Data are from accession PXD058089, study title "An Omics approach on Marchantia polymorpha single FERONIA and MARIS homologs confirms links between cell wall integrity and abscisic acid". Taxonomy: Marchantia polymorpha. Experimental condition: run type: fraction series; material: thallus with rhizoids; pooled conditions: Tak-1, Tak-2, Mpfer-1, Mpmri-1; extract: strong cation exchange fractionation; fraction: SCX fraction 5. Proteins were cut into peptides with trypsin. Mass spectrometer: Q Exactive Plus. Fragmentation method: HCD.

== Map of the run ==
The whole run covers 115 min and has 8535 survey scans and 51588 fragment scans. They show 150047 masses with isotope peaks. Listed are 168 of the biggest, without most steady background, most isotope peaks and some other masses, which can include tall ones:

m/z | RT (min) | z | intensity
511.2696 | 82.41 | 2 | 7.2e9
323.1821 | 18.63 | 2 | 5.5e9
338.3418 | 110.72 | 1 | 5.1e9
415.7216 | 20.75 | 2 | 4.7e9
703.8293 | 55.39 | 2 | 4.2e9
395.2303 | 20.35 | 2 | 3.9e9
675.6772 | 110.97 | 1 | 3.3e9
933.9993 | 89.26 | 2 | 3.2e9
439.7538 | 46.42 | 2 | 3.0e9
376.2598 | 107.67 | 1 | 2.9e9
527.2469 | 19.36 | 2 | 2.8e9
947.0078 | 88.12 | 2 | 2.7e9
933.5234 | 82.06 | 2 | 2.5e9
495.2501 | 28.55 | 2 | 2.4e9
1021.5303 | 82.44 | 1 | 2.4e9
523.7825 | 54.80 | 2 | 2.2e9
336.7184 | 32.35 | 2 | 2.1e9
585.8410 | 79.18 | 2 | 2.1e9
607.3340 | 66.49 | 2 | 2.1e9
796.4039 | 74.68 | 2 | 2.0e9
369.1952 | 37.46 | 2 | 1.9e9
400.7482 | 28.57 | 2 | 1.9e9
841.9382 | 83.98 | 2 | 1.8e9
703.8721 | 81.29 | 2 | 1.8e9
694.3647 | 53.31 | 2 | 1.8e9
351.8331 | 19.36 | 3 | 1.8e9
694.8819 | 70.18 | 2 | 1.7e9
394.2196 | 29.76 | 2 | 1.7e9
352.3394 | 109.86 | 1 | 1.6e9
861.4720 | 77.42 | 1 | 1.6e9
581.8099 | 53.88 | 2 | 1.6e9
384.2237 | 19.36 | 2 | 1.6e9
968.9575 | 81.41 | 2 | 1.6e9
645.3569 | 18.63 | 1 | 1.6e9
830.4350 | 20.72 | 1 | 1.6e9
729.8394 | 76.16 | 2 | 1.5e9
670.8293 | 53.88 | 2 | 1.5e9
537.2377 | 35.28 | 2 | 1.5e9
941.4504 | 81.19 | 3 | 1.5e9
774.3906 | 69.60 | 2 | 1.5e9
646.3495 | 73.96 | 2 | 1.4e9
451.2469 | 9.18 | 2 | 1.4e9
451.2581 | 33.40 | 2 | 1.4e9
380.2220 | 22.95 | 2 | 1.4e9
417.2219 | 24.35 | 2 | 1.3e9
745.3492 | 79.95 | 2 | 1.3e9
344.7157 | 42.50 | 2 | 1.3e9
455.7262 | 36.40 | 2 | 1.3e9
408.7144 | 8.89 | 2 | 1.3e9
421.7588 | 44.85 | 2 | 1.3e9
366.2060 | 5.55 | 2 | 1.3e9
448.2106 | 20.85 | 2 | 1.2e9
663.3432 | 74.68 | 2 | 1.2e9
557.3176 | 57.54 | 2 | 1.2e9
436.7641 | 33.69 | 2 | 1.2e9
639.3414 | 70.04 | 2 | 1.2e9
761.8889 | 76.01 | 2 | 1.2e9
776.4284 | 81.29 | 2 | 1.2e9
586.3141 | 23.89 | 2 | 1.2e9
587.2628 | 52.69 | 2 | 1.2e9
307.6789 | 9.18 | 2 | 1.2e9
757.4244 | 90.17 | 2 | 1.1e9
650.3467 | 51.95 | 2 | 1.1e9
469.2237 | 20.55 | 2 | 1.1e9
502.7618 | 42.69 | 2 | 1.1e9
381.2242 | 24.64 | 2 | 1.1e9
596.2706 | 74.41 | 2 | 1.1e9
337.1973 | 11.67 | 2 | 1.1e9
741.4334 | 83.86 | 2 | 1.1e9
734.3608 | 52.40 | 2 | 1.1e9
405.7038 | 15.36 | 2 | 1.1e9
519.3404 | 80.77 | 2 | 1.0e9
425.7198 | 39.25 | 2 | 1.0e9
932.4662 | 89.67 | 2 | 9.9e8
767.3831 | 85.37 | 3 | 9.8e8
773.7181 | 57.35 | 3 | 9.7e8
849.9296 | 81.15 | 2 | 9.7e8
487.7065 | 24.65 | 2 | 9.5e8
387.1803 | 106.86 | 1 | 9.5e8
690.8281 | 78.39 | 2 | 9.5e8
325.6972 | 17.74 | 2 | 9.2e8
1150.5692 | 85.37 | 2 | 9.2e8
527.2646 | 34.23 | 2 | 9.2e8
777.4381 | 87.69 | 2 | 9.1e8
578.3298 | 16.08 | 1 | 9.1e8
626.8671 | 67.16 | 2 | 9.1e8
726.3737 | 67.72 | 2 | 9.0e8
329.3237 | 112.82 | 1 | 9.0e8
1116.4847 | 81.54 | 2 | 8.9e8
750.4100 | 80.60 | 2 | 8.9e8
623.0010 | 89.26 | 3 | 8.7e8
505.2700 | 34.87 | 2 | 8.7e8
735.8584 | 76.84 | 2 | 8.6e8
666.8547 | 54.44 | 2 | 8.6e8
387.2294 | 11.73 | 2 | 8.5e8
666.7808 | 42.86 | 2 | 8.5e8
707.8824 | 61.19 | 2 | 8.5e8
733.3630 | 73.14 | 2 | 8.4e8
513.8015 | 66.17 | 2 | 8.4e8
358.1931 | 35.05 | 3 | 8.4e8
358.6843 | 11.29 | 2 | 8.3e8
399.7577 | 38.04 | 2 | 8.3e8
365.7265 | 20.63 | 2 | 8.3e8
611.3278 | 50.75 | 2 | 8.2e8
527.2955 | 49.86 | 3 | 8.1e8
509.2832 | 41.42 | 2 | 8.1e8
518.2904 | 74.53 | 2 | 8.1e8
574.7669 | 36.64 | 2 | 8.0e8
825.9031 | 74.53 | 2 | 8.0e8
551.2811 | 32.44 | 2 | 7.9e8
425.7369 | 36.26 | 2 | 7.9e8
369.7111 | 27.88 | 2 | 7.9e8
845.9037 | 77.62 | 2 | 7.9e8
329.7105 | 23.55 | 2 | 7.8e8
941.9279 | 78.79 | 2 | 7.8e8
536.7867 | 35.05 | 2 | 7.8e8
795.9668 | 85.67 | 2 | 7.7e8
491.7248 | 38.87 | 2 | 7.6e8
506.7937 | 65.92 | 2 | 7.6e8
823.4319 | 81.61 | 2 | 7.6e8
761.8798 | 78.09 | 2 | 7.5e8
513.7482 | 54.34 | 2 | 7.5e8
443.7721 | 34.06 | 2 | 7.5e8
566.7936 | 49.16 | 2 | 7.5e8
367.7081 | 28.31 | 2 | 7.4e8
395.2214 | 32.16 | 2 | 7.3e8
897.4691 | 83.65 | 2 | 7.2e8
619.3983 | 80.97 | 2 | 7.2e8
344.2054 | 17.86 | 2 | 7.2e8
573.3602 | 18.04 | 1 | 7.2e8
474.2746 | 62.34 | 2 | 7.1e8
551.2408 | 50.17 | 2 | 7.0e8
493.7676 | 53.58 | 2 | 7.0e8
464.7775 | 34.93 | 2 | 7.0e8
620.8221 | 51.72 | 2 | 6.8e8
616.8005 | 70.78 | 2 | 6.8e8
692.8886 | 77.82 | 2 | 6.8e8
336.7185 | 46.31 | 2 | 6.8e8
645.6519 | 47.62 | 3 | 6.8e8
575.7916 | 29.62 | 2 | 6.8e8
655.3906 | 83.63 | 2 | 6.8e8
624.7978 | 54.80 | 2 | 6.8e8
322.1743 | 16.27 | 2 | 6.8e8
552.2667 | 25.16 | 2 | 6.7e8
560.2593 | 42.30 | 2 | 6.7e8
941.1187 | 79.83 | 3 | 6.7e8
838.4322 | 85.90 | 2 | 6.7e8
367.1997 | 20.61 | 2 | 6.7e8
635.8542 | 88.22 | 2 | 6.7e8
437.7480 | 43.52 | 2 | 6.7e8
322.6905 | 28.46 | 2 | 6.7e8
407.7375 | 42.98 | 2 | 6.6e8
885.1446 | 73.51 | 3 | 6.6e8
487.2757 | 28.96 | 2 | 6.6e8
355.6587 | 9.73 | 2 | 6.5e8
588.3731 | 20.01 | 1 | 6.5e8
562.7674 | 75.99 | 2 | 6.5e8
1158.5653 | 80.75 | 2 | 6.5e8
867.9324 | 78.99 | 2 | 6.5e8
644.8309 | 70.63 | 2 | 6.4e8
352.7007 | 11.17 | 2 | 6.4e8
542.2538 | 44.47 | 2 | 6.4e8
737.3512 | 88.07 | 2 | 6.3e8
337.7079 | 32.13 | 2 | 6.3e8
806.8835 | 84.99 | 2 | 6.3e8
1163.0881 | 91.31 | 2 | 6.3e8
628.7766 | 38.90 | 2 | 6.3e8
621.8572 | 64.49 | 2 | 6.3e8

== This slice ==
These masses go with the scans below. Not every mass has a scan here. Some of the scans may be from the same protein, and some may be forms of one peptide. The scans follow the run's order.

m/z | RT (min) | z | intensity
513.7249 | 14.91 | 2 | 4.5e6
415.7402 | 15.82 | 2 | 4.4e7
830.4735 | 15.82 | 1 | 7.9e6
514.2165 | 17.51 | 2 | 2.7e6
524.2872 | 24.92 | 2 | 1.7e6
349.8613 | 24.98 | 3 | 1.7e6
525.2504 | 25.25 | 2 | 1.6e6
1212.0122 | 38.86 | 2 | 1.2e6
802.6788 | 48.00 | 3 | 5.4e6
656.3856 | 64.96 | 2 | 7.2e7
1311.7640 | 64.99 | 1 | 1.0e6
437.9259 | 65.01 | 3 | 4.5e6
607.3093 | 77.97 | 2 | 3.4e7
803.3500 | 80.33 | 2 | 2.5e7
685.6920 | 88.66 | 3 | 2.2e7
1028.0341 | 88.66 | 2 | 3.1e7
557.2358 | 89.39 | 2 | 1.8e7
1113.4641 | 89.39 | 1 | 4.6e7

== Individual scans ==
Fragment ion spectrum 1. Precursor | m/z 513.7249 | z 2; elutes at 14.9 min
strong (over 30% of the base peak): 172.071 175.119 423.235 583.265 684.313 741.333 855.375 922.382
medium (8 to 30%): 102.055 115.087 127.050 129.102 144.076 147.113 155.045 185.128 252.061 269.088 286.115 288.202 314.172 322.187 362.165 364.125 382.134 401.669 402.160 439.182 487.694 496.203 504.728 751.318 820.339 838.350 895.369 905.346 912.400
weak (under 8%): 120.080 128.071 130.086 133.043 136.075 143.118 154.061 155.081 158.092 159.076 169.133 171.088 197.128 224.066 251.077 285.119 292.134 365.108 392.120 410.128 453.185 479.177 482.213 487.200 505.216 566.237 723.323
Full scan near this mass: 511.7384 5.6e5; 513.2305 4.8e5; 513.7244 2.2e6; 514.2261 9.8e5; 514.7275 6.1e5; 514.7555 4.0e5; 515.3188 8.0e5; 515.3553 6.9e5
Possible sequences:
1. NGNGTC[Carbamidomethyl]TFR [99%]
From: Porphobilinogen deaminase, chloroplastic (AXG93_3384s1810, A0A176WF11)
Ion assignments: 175.119 = y1, 322.187 = y2, 423.235 = y3, 583.265 = y4, 292.134 = y4^2+, 684.313 = y5, 741.333 = y6, 855.375 = y7, 912.400 = y8, 172.071 = b2, 286.115 = b3, 158.092 = y1-NH3, 566.237 = y4-NH3, 723.323 = y6-H2O, 362.165 = y6-H2O^2+, 838.350 = y7-NH3, 895.369 = y8-NH3, 154.061 = b2-H2O, 155.045 = b2-NH3, 269.088 = b3-NH3, 144.076 = a2, 505.216 = p-NH3^2+, 159.076 = int GT, 120.080 = immonium F, 133.043 = immonium C(cam)

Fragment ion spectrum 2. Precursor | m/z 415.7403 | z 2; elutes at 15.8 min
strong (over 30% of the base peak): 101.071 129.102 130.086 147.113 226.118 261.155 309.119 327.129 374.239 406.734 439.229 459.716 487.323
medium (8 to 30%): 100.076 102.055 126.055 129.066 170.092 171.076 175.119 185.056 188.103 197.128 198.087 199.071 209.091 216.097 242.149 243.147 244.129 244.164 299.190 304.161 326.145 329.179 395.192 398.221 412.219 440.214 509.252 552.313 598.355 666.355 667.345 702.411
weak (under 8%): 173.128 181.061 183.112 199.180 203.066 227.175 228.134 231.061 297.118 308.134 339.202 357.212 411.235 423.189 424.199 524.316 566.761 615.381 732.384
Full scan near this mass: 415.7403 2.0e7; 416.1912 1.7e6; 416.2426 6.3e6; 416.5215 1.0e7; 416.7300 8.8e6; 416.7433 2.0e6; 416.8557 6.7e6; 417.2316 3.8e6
Possible sequences:
1. QSQLLNK [99%]
From: Porphobilinogen deaminase, chloroplastic (AXG93_3384s1810, A0A176WF11)
Ion assignments: 147.113 = y1, 261.155 = y2, 374.239 = y3, 487.323 = y4, 244.164 = y4^2+, 615.381 = y5, 702.411 = y6, 216.097 = b2, 129.102 = y1-H2O, 130.086 = y1-NH3, 243.147 = y2-H2O, 244.129 = y2-NH3, 357.212 = y3-NH3, 598.355 = y5-NH3, 198.087 = b2-H2O, 199.071 = b2-NH3, 326.145 = b3-H2O, 327.129 = b3-NH3, 439.229 = b4-H2O, 440.214 = b4-NH3, 552.313 = b5-H2O, 666.355 = b6-H2O, 667.345 = b6-NH3, 101.071 = a1, 188.103 = a2, 406.734 = p-H2O^2+, 199.180 = int LL-CO, 227.175 = int LL, 228.134 = int LN, 242.149 = int QL, 329.179 = int SQL

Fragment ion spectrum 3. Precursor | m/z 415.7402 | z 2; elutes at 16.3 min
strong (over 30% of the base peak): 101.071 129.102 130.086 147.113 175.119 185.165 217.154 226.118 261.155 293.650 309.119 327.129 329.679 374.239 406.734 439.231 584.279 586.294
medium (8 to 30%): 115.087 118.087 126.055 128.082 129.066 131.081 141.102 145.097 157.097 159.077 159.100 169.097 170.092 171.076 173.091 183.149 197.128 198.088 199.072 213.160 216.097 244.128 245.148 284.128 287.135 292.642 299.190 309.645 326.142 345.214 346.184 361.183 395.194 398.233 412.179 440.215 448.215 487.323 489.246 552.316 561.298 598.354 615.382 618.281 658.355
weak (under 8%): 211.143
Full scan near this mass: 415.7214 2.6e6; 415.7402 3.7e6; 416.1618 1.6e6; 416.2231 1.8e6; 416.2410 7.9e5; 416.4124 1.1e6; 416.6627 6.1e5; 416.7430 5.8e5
The same precursor as scan 2. The peaks in common include that scan's b2, y1, y2, y3, y4 and y5.
Possible sequences:
1. QSQLLNK [99%]
From: Porphobilinogen deaminase, chloroplastic (AXG93_3384s1810, A0A176WF11)
Ion assignments: 147.113 = y1, 261.155 = y2, 374.239 = y3, 487.323 = y4, 615.382 = y5, 216.097 = b2, 129.102 = y1-H2O, 130.086 = y1-NH3, 244.128 = y2-NH3, 598.354 = y5-NH3, 198.088 = b2-H2O, 199.072 = b2-NH3, 326.142 = b3-H2O, 327.129 = b3-NH3, 439.231 = b4-H2O, 440.215 = b4-NH3, 552.316 = b5-H2O, 101.071 = a1, 406.734 = p-H2O^2+
Probable second peptide in the scan: TAPLSEGR/2 at m/z 415.72, with 173.091 = b2, 175.119 = y1, 361.183 = y3, 448.215 = y4, 561.298 = y5, 658.355 = y6

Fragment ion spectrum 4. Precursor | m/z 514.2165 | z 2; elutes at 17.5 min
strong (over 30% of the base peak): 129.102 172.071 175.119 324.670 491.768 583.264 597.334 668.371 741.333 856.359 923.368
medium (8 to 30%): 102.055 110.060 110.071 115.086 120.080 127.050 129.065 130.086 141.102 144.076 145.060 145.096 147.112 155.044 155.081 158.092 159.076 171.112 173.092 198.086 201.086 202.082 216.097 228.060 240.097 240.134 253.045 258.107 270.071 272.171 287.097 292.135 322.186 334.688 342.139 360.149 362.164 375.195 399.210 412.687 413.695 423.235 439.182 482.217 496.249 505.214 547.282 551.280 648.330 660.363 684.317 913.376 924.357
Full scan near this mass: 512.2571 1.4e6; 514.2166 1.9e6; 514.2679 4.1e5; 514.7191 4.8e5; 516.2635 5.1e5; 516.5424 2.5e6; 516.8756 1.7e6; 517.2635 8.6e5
Relative to scan 1, this peptide measures about 0.98 Da heavier. Recurring here: that scan's b2, y1, y2, y3, y4, y4^2+, y5 and y6. Shifted by that mass: scan 1's b3 to 287.097, y7 to 856.359, y8 to 913.376.
Possible sequences:
1. NGN[Deamidated]GTC[Carbamidomethyl]TFR [99%]
From: Porphobilinogen deaminase, chloroplastic (AXG93_3384s1810, A0A176WF11)
Ion assignments: 175.119 = y1, 322.186 = y2, 423.235 = y3, 583.264 = y4, 292.135 = y4^2+, 684.317 = y5, 741.333 = y6, 856.359 = y7, 913.376 = y8, 172.071 = b2, 287.097 = b3, 158.092 = y1-NH3, 362.164 = y6-H2O^2+, 155.044 = b2-NH3, 270.071 = b3-NH3, 144.076 = a2, 505.214 = p-H2O^2+, 120.080 = immonium F

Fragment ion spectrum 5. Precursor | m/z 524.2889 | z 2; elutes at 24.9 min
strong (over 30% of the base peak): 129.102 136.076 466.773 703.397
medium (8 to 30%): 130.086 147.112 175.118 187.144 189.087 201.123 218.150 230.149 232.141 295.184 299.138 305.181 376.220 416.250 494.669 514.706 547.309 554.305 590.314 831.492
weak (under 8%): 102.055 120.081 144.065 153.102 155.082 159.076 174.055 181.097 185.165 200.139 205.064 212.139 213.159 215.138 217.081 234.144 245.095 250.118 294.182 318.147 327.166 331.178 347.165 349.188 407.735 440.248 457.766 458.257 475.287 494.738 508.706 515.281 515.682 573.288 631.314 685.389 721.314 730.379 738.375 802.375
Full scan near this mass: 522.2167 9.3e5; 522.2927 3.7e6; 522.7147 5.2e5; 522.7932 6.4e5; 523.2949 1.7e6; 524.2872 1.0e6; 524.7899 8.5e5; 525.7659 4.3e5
Possible sequences:
1. DTKLDVASAK [99%]
From: Nucleoside diphosphate kinase (Mp_3g24660, A0AAF6B4F0)
Ion assignments: 147.112 = y1, 218.150 = y2, 305.181 = y3, 376.220 = y4, 475.287 = y5, 590.314 = y6, 703.397 = y7, 831.492 = y8, 416.250 = y8^2+, 466.773 = y9^2+, 217.081 = b2, 458.257 = b4, 573.288 = b5, 129.102 = y1-H2O, 130.086 = y1-NH3, 200.139 = y2-H2O, 201.123 = y2-NH3, 685.389 = y7-H2O, 407.735 = y8-NH3^2+, 457.766 = y9-H2O^2+, 327.166 = b3-H2O, 440.248 = b4-H2O, 189.087 = a2, 515.281 = p-H2O^2+, 159.076 = int AS, 212.139 = int TK-H2O, 230.149 = int TK

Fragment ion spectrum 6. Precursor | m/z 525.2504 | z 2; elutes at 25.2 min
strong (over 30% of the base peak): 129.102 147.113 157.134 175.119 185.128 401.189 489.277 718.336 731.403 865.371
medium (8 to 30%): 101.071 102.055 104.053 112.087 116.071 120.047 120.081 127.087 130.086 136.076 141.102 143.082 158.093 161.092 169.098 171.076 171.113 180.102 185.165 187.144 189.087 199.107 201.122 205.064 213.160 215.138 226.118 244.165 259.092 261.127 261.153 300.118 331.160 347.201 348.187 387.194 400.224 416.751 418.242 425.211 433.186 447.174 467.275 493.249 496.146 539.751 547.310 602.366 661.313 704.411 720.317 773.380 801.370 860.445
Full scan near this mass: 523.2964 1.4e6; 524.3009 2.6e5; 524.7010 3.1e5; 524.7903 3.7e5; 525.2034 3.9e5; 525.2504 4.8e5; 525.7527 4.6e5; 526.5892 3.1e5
Possible sequences:
1. ALM[Oxidation]GPTDSNK [99%]
From: Nucleoside diphosphate kinase (Mp_3g24660, A0AAF6B4F0)
Ion assignments: 147.113 = y1, 261.153 = y2, 348.187 = y3, 661.313 = y6, 331.160 = y6^2+, 718.336 = y7, 865.371 = y8, 433.186 = y8^2+, 185.128 = b2, 129.102 = y1-H2O, 130.086 = y1-NH3, 801.370 = y8-CH4SO, 401.189 = y8-CH4SO^2+, 157.134 = a2, 493.249 = p-CH4SO^2+, 104.053 = immonium M

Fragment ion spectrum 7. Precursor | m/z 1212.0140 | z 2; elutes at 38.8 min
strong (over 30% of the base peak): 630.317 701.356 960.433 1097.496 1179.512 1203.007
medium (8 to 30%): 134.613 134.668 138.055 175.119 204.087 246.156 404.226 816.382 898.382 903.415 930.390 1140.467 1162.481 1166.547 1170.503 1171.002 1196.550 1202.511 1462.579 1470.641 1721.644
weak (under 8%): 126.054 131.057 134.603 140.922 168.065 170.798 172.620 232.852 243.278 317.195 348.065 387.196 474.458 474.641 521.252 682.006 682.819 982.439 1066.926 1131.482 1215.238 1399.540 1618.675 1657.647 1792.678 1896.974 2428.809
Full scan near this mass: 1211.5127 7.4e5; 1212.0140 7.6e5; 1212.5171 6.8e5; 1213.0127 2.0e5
Possible sequences:
1. AAFGTDNQM[Oxidation]NC[Carbamidomethyl]VHGSDAPESAAR with an M+1 precursor [99%]
From: Nucleoside diphosphate kinase (Mp_3g24660, A0AAF6B4F0)
Ion assignments: 175.119 = y1, 246.156 = y2, 317.195 = y3, 404.226 = y4, 630.317 = y6, 701.356 = y7, 816.382 = y8, 903.415 = y9, 960.433 = y10, 1097.496 = y11, 1196.550 = y12, 1470.641 = y14, 930.390 = y17^2+, 1066.926 = y20^2+, 1140.467 = y21^2+, 1462.579 = b13, 1721.644 = b16, 1792.678 = b17, 387.196 = y4-NH3, 1131.482 = y21-H2O^2+, 1179.512 = p-CH4SO^2+, 1202.511 = p-H2O^2+, 1203.007 = p-NH3^2+

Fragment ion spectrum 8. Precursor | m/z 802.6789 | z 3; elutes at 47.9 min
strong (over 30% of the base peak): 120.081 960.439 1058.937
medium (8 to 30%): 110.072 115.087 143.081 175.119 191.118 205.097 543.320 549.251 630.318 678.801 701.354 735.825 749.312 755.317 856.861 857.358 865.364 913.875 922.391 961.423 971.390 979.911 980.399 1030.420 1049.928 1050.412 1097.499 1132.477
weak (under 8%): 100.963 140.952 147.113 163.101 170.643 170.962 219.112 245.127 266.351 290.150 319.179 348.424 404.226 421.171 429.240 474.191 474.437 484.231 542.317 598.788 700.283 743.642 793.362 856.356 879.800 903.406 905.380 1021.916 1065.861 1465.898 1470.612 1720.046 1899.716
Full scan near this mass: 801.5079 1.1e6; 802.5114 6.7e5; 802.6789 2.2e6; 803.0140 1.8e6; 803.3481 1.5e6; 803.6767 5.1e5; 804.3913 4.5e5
Possible sequences:
1. AAFGTDNQMNC[Carbamidomethyl]VHGSDAPESAAR [99%]
From: Nucleoside diphosphate kinase (Mp_3g24660, A0AAF6B4F0)
Ion assignments: 175.119 = y1, 404.226 = y4, 630.318 = y6, 701.354 = y7, 903.406 = y9, 960.439 = y10, 1097.499 = y11, 549.251 = y11^2+, 598.788 = y12^2+, 678.801 = y13^2+, 1470.612 = y14, 735.825 = y14^2+, 865.364 = y16^2+, 922.391 = y17^2+, 979.911 = y18^2+, 1030.420 = y19^2+, 1058.937 = y20^2+, 1132.477 = y21^2+, 755.317 = y21^3+, 143.081 = b2, 290.150 = b3, 1050.412 = b10, 856.356 = y16-H2O^2+, 856.861 = y16-NH3^2+, 913.875 = y17-NH3^2+, 971.390 = y18-NH3^2+, 1021.916 = y19-NH3^2+, 1049.928 = y20-H2O^2+, 115.087 = a2, 191.118 = int AF-CO, 205.097 = int FG, 219.112 = int AF, 421.171 = int FGTD, 110.072 = immonium H, 120.081 = immonium F, 857.358 = y16-NH3^2+ M+1

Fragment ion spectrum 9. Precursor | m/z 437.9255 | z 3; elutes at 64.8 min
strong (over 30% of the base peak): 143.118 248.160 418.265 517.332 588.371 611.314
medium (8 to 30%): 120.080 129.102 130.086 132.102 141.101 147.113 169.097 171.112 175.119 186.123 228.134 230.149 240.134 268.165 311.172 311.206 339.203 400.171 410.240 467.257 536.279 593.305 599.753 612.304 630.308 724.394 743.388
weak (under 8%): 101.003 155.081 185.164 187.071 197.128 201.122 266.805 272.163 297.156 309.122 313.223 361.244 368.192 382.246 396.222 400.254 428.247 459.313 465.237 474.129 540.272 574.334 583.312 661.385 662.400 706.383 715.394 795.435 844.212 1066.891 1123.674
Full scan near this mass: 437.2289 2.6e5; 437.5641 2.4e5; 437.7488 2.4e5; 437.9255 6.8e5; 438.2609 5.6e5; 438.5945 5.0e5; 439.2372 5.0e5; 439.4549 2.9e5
Possible sequences:
1. APAVAGSGIAVGLTK [98%]
From: 60S ribosomal protein L36 (AXG93_2839s1360, A0A176VE10)
Ion assignments: 147.113 = y1, 248.160 = y2, 361.244 = y3, 418.265 = y4, 517.332 = y5, 588.371 = y6, 169.097 = b2, 240.134 = b3, 339.203 = b4, 410.240 = b5, 467.257 = b6, 611.314 = b8, 724.394 = b9, 795.435 = b10, 129.102 = y1-H2O, 130.086 = y1-NH3, 230.149 = y2-H2O, 400.254 = y4-H2O, 201.122 = y4-NH3^2+, 536.279 = b7-H2O, 593.305 = b8-H2O, 706.383 = b9-H2O, 141.101 = a2, 311.206 = a4, 382.246 = a5, 143.118 = int AV-CO, 171.112 = int AV, 228.134 = int VAG, 268.165 = int PAV, 272.163 = int GLT, 396.222 = int PAVAG

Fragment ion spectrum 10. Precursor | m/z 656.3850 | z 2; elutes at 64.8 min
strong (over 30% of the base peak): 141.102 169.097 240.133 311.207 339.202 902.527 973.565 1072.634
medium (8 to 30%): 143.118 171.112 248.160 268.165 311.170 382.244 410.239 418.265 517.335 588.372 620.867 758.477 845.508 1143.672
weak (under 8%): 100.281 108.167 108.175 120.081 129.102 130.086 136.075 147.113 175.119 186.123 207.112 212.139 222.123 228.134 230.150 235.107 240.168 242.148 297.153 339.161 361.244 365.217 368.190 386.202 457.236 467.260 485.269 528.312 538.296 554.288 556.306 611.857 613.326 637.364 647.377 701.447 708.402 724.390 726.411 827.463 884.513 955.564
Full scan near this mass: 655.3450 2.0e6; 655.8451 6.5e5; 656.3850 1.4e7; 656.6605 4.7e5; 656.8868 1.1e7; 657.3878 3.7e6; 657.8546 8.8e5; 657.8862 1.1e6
The same neutral mass as scan 9, at another charge and at about the same time. Recurring here: that scan's b6, b9, y1, y2, y3, y4, y5 and y6.
Possible sequences:
1. APAVAGSGIAVGLTK [99%]
From: 60S ribosomal protein L36 (AXG93_2839s1360, A0A176VE10)
Ion assignments: 147.113 = y1, 248.160 = y2, 361.244 = y3, 418.265 = y4, 517.335 = y5, 588.372 = y6, 758.477 = y8, 845.508 = y9, 902.527 = y10, 973.565 = y11, 1072.634 = y12, 1143.672 = y13, 620.867 = y14^2+, 169.097 = b2, 240.133 = b3, 339.202 = b4, 410.239 = b5, 467.260 = b6, 554.288 = b7, 724.390 = b9, 129.102 = y1-H2O, 130.086 = y1-NH3, 230.150 = y2-H2O, 884.513 = y10-H2O, 955.564 = y11-H2O, 528.312 = y12-NH3^2+, 611.857 = y14-H2O^2+, 222.123 = b3-H2O, 141.102 = a2, 212.139 = a3, 311.207 = a4, 382.244 = a5, 647.377 = p-H2O^2+, 143.118 = int AV-CO, 171.112 = int AV, 228.134 = int VAG, 242.148 = int AVA, 268.165 = int PAV

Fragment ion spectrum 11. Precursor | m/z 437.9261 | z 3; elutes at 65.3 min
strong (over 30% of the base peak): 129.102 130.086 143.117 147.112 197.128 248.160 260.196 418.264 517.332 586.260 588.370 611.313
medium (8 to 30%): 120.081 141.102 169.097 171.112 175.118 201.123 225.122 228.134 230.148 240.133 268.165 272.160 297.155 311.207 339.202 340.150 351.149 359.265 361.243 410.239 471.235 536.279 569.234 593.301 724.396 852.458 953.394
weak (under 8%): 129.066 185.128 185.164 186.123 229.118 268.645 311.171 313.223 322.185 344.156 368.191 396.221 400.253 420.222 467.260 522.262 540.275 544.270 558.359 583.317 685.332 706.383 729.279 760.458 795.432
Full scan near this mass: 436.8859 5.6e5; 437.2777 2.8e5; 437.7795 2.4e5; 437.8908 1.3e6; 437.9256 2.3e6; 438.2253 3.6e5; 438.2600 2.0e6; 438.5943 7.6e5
The same neutral mass as scan 10, at another charge. The peaks in common include that scan's b6, b9, y1, y2, y3, y4, y5 and y6.
Possible sequences:
1. APAVAGSGIAVGLTK [99%]
From: 60S ribosomal protein L36 (AXG93_2839s1360, A0A176VE10)
Ion assignments: 147.112 = y1, 248.160 = y2, 361.243 = y3, 418.264 = y4, 517.332 = y5, 588.370 = y6, 169.097 = b2, 240.133 = b3, 339.202 = b4, 410.239 = b5, 467.260 = b6, 611.313 = b8, 724.396 = b9, 795.432 = b10, 129.102 = y1-H2O, 130.086 = y1-NH3, 230.148 = y2-H2O, 400.253 = y4-H2O, 201.123 = y4-NH3^2+, 536.279 = b7-H2O, 593.301 = b8-H2O, 706.383 = b9-H2O, 141.102 = a2, 311.207 = a4, 583.317 = a8, 129.066 = int AG, 143.117 = int AV-CO, 171.112 = int AV, 185.128 = int IA, 228.134 = int VAG, 268.165 = int PAV, 272.160 = int GLT, 396.221 = int PAVAG

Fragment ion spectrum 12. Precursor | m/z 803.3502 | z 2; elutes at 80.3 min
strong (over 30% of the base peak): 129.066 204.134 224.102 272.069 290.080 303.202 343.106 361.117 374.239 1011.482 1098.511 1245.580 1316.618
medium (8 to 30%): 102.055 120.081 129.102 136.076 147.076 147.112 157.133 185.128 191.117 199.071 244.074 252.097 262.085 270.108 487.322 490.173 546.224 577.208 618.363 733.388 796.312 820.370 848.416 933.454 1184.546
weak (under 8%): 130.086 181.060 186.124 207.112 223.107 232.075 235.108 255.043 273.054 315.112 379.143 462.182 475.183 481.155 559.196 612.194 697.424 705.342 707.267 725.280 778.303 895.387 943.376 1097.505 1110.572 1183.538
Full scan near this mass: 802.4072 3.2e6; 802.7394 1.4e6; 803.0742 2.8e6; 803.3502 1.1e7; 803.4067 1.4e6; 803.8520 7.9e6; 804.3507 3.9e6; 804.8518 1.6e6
Possible sequences:
1. EC[Carbamidomethyl]AFSYDDMIAVGK [99%]
From: Porphobilinogen deaminase, chloroplastic (AXG93_3384s1810, A0A176WF11)
Ion assignments: 147.112 = y1, 204.134 = y2, 303.202 = y3, 374.239 = y4, 487.322 = y5, 618.363 = y6, 733.388 = y7, 848.416 = y8, 1011.482 = y9, 1098.511 = y10, 1245.580 = y11, 1316.618 = y12, 290.080 = b2, 361.117 = b3, 129.102 = y1-H2O, 130.086 = y1-NH3, 186.124 = y2-H2O, 272.069 = b2-H2O, 343.106 = b3-H2O, 490.173 = b4-H2O, 577.208 = b5-H2O, 102.055 = a1, 262.085 = a2, 157.133 = int IA-CO, 185.128 = int IA, 207.112 = int FS-CO, 232.075 = int C[Carbamidomethyl]A, 235.108 = int FS, 379.143 = int C[Carbamidomethyl]AF, 475.183 = int DDMI, 481.155 = int SYDD, 120.081 = immonium F, 136.076 = immonium Y

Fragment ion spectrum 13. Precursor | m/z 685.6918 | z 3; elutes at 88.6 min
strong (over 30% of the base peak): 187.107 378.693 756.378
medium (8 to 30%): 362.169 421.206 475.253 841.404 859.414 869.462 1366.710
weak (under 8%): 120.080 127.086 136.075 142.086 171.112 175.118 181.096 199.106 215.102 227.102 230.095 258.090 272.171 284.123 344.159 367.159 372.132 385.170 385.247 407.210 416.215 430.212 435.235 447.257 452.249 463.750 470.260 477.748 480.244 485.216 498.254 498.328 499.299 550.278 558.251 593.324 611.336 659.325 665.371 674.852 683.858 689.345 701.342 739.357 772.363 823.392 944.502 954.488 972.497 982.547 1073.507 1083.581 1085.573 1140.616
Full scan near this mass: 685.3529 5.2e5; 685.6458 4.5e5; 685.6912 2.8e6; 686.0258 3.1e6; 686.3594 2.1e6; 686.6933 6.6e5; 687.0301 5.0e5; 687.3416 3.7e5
Possible sequences:
1. DVPTYLPEGTILPC[Carbamidomethyl]NLPR [99%]
From: Porphobilinogen deaminase, chloroplastic (AXG93_3384s1810, A0A176WF11)
Ion assignments: 175.118 = y1, 272.171 = y2, 499.299 = y4, 659.325 = y5, 756.378 = y6, 378.693 = y6^2+, 869.462 = y7, 435.235 = y7^2+, 982.547 = y8, 1140.616 = y10, 1366.710 = y12, 683.858 = y12^2+, 215.102 = b2, 689.345 = b6, 1073.507 = b10, 739.357 = y6-NH3, 674.852 = y12-H2O^2+, 558.251 = b5-H2O, 187.107 = a2, 171.112 = int PT-CO, 181.096 = int PT-H2O, 199.106 = int PT, 227.102 = int PE, 230.095 = int PC[Carbamidomethyl]-CO, 258.090 = int PC[Carbamidomethyl], 284.123 = int PEG, 344.159 = int PTY-H2O, 362.169 = int PTY, 372.132 = int PC[Carbamidomethyl]N, 385.170 = int PEGT, 475.253 = int PTYL, 485.216 = int LPC[Carbamidomethyl]N, 498.254 = int PEGTI, 611.336 = int PEGTIL, 701.342 = int PTYLPE, 136.075 = immonium Y

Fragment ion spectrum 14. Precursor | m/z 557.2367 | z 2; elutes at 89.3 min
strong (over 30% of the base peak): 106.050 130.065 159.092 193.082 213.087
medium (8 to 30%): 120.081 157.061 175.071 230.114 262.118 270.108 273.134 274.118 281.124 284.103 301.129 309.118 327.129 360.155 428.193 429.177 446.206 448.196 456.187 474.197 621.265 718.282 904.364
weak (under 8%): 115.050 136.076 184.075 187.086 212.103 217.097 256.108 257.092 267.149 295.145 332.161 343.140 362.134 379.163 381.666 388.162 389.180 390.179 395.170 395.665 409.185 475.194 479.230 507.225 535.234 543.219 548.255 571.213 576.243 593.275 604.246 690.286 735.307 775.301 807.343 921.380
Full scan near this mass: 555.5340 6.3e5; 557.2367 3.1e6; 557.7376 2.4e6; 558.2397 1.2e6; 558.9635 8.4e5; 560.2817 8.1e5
Possible sequences:
1. GGPDFFNWSS [99%]
From: Porphobilinogen deaminase, chloroplastic (AXG93_3384s1810, A0A176WF11)
Ion assignments: 106.050 = y1, 193.082 = y2, 379.163 = y3, 115.050 = b2, 212.103 = b3, 327.129 = b4, 474.197 = b5, 621.265 = b6, 735.307 = b7, 921.380 = b8, 175.071 = y2-H2O, 475.194 = y4-H2O, 309.118 = b4-H2O, 456.187 = b5-H2O, 718.282 = b7-NH3, 904.364 = b8-NH3, 446.206 = a5, 213.087 = int PD, 256.108 = int WS-H2O, 262.118 = int FN, 267.149 = int FF-CO, 270.108 = int GPD, 273.134 = int NW-CO, 274.118 = int WS, 295.145 = int FF, 301.129 = int NW, 360.155 = int PDF, 388.162 = int NWS, 409.185 = int FFN, 448.196 = int FNW, 507.225 = int PDFF, 807.343 = int PDFFNW, 120.081 = immonium F, 159.092 = immonium W

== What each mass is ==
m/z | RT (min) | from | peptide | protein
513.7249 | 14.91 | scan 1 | NGNGTC[Carbamidomethyl]TFR | Porphobilinogen deaminase, chloroplastic (A0A176WF11)
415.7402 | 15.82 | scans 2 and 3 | QSQLLNK | Porphobilinogen deaminase, chloroplastic (A0A176WF11)
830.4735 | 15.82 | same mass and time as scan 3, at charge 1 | QSQLLNK | Porphobilinogen deaminase, chloroplastic (A0A176WF11)
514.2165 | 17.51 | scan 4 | NGN[Deamidated]GTC[Carbamidomethyl]TFR | Porphobilinogen deaminase, chloroplastic (A0A176WF11)
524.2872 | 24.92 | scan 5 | DTKLDVASAK | Nucleoside diphosphate kinase (A0AAF6B4F0)
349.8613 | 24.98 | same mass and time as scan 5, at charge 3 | DTKLDVASAK | Nucleoside diphosphate kinase (A0AAF6B4F0)
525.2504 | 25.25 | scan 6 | ALM[Oxidation]GPTDSNK | Nucleoside diphosphate kinase (A0AAF6B4F0)
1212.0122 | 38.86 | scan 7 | AAFGTDNQM[Oxidation]NC[Carbamidomethyl]VHGSDAPESAAR with an M+1 precursor | Nucleoside diphosphate kinase (A0AAF6B4F0)
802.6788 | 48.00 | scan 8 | AAFGTDNQMNC[Carbamidomethyl]VHGSDAPESAAR | Nucleoside diphosphate kinase (A0AAF6B4F0)
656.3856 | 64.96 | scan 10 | APAVAGSGIAVGLTK | 60S ribosomal protein L36 (A0A176VE10)
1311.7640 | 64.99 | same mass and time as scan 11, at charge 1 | APAVAGSGIAVGLTK | 60S ribosomal protein L36 (A0A176VE10)
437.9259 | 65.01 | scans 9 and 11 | APAVAGSGIAVGLTK | 60S ribosomal protein L36 (A0A176VE10)
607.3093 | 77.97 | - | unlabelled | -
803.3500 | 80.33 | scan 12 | EC[Carbamidomethyl]AFSYDDMIAVGK | Porphobilinogen deaminase, chloroplastic (A0A176WF11)
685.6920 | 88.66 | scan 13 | DVPTYLPEGTILPC[Carbamidomethyl]NLPR | Porphobilinogen deaminase, chloroplastic (A0A176WF11)
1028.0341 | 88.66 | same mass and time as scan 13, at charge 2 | DVPTYLPEGTILPC[Carbamidomethyl]NLPR | Porphobilinogen deaminase, chloroplastic (A0A176WF11)
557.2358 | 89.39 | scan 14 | GGPDFFNWSS | Porphobilinogen deaminase, chloroplastic (A0A176WF11)
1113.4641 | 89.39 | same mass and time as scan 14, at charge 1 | GGPDFFNWSS | Porphobilinogen deaminase, chloroplastic (A0A176WF11)

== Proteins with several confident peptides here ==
- Scans 1, 2, 3, 4, 12, 13 and 14: 5 peptides of Porphobilinogen deaminase, chloroplastic (AXG93_3384s1810, A0A176WF11). These scans cover residues 178-195, 227-233, 347-355, 372-385 and 395-404 of its 404 residues.
- Scans 5, 6, 7 and 8: 3 peptides of Nucleoside diphosphate kinase (Mp_3g24660, A0AAF6B4F0). These scans cover residues 59-68, 108-117 and 128-150 of its 177 residues.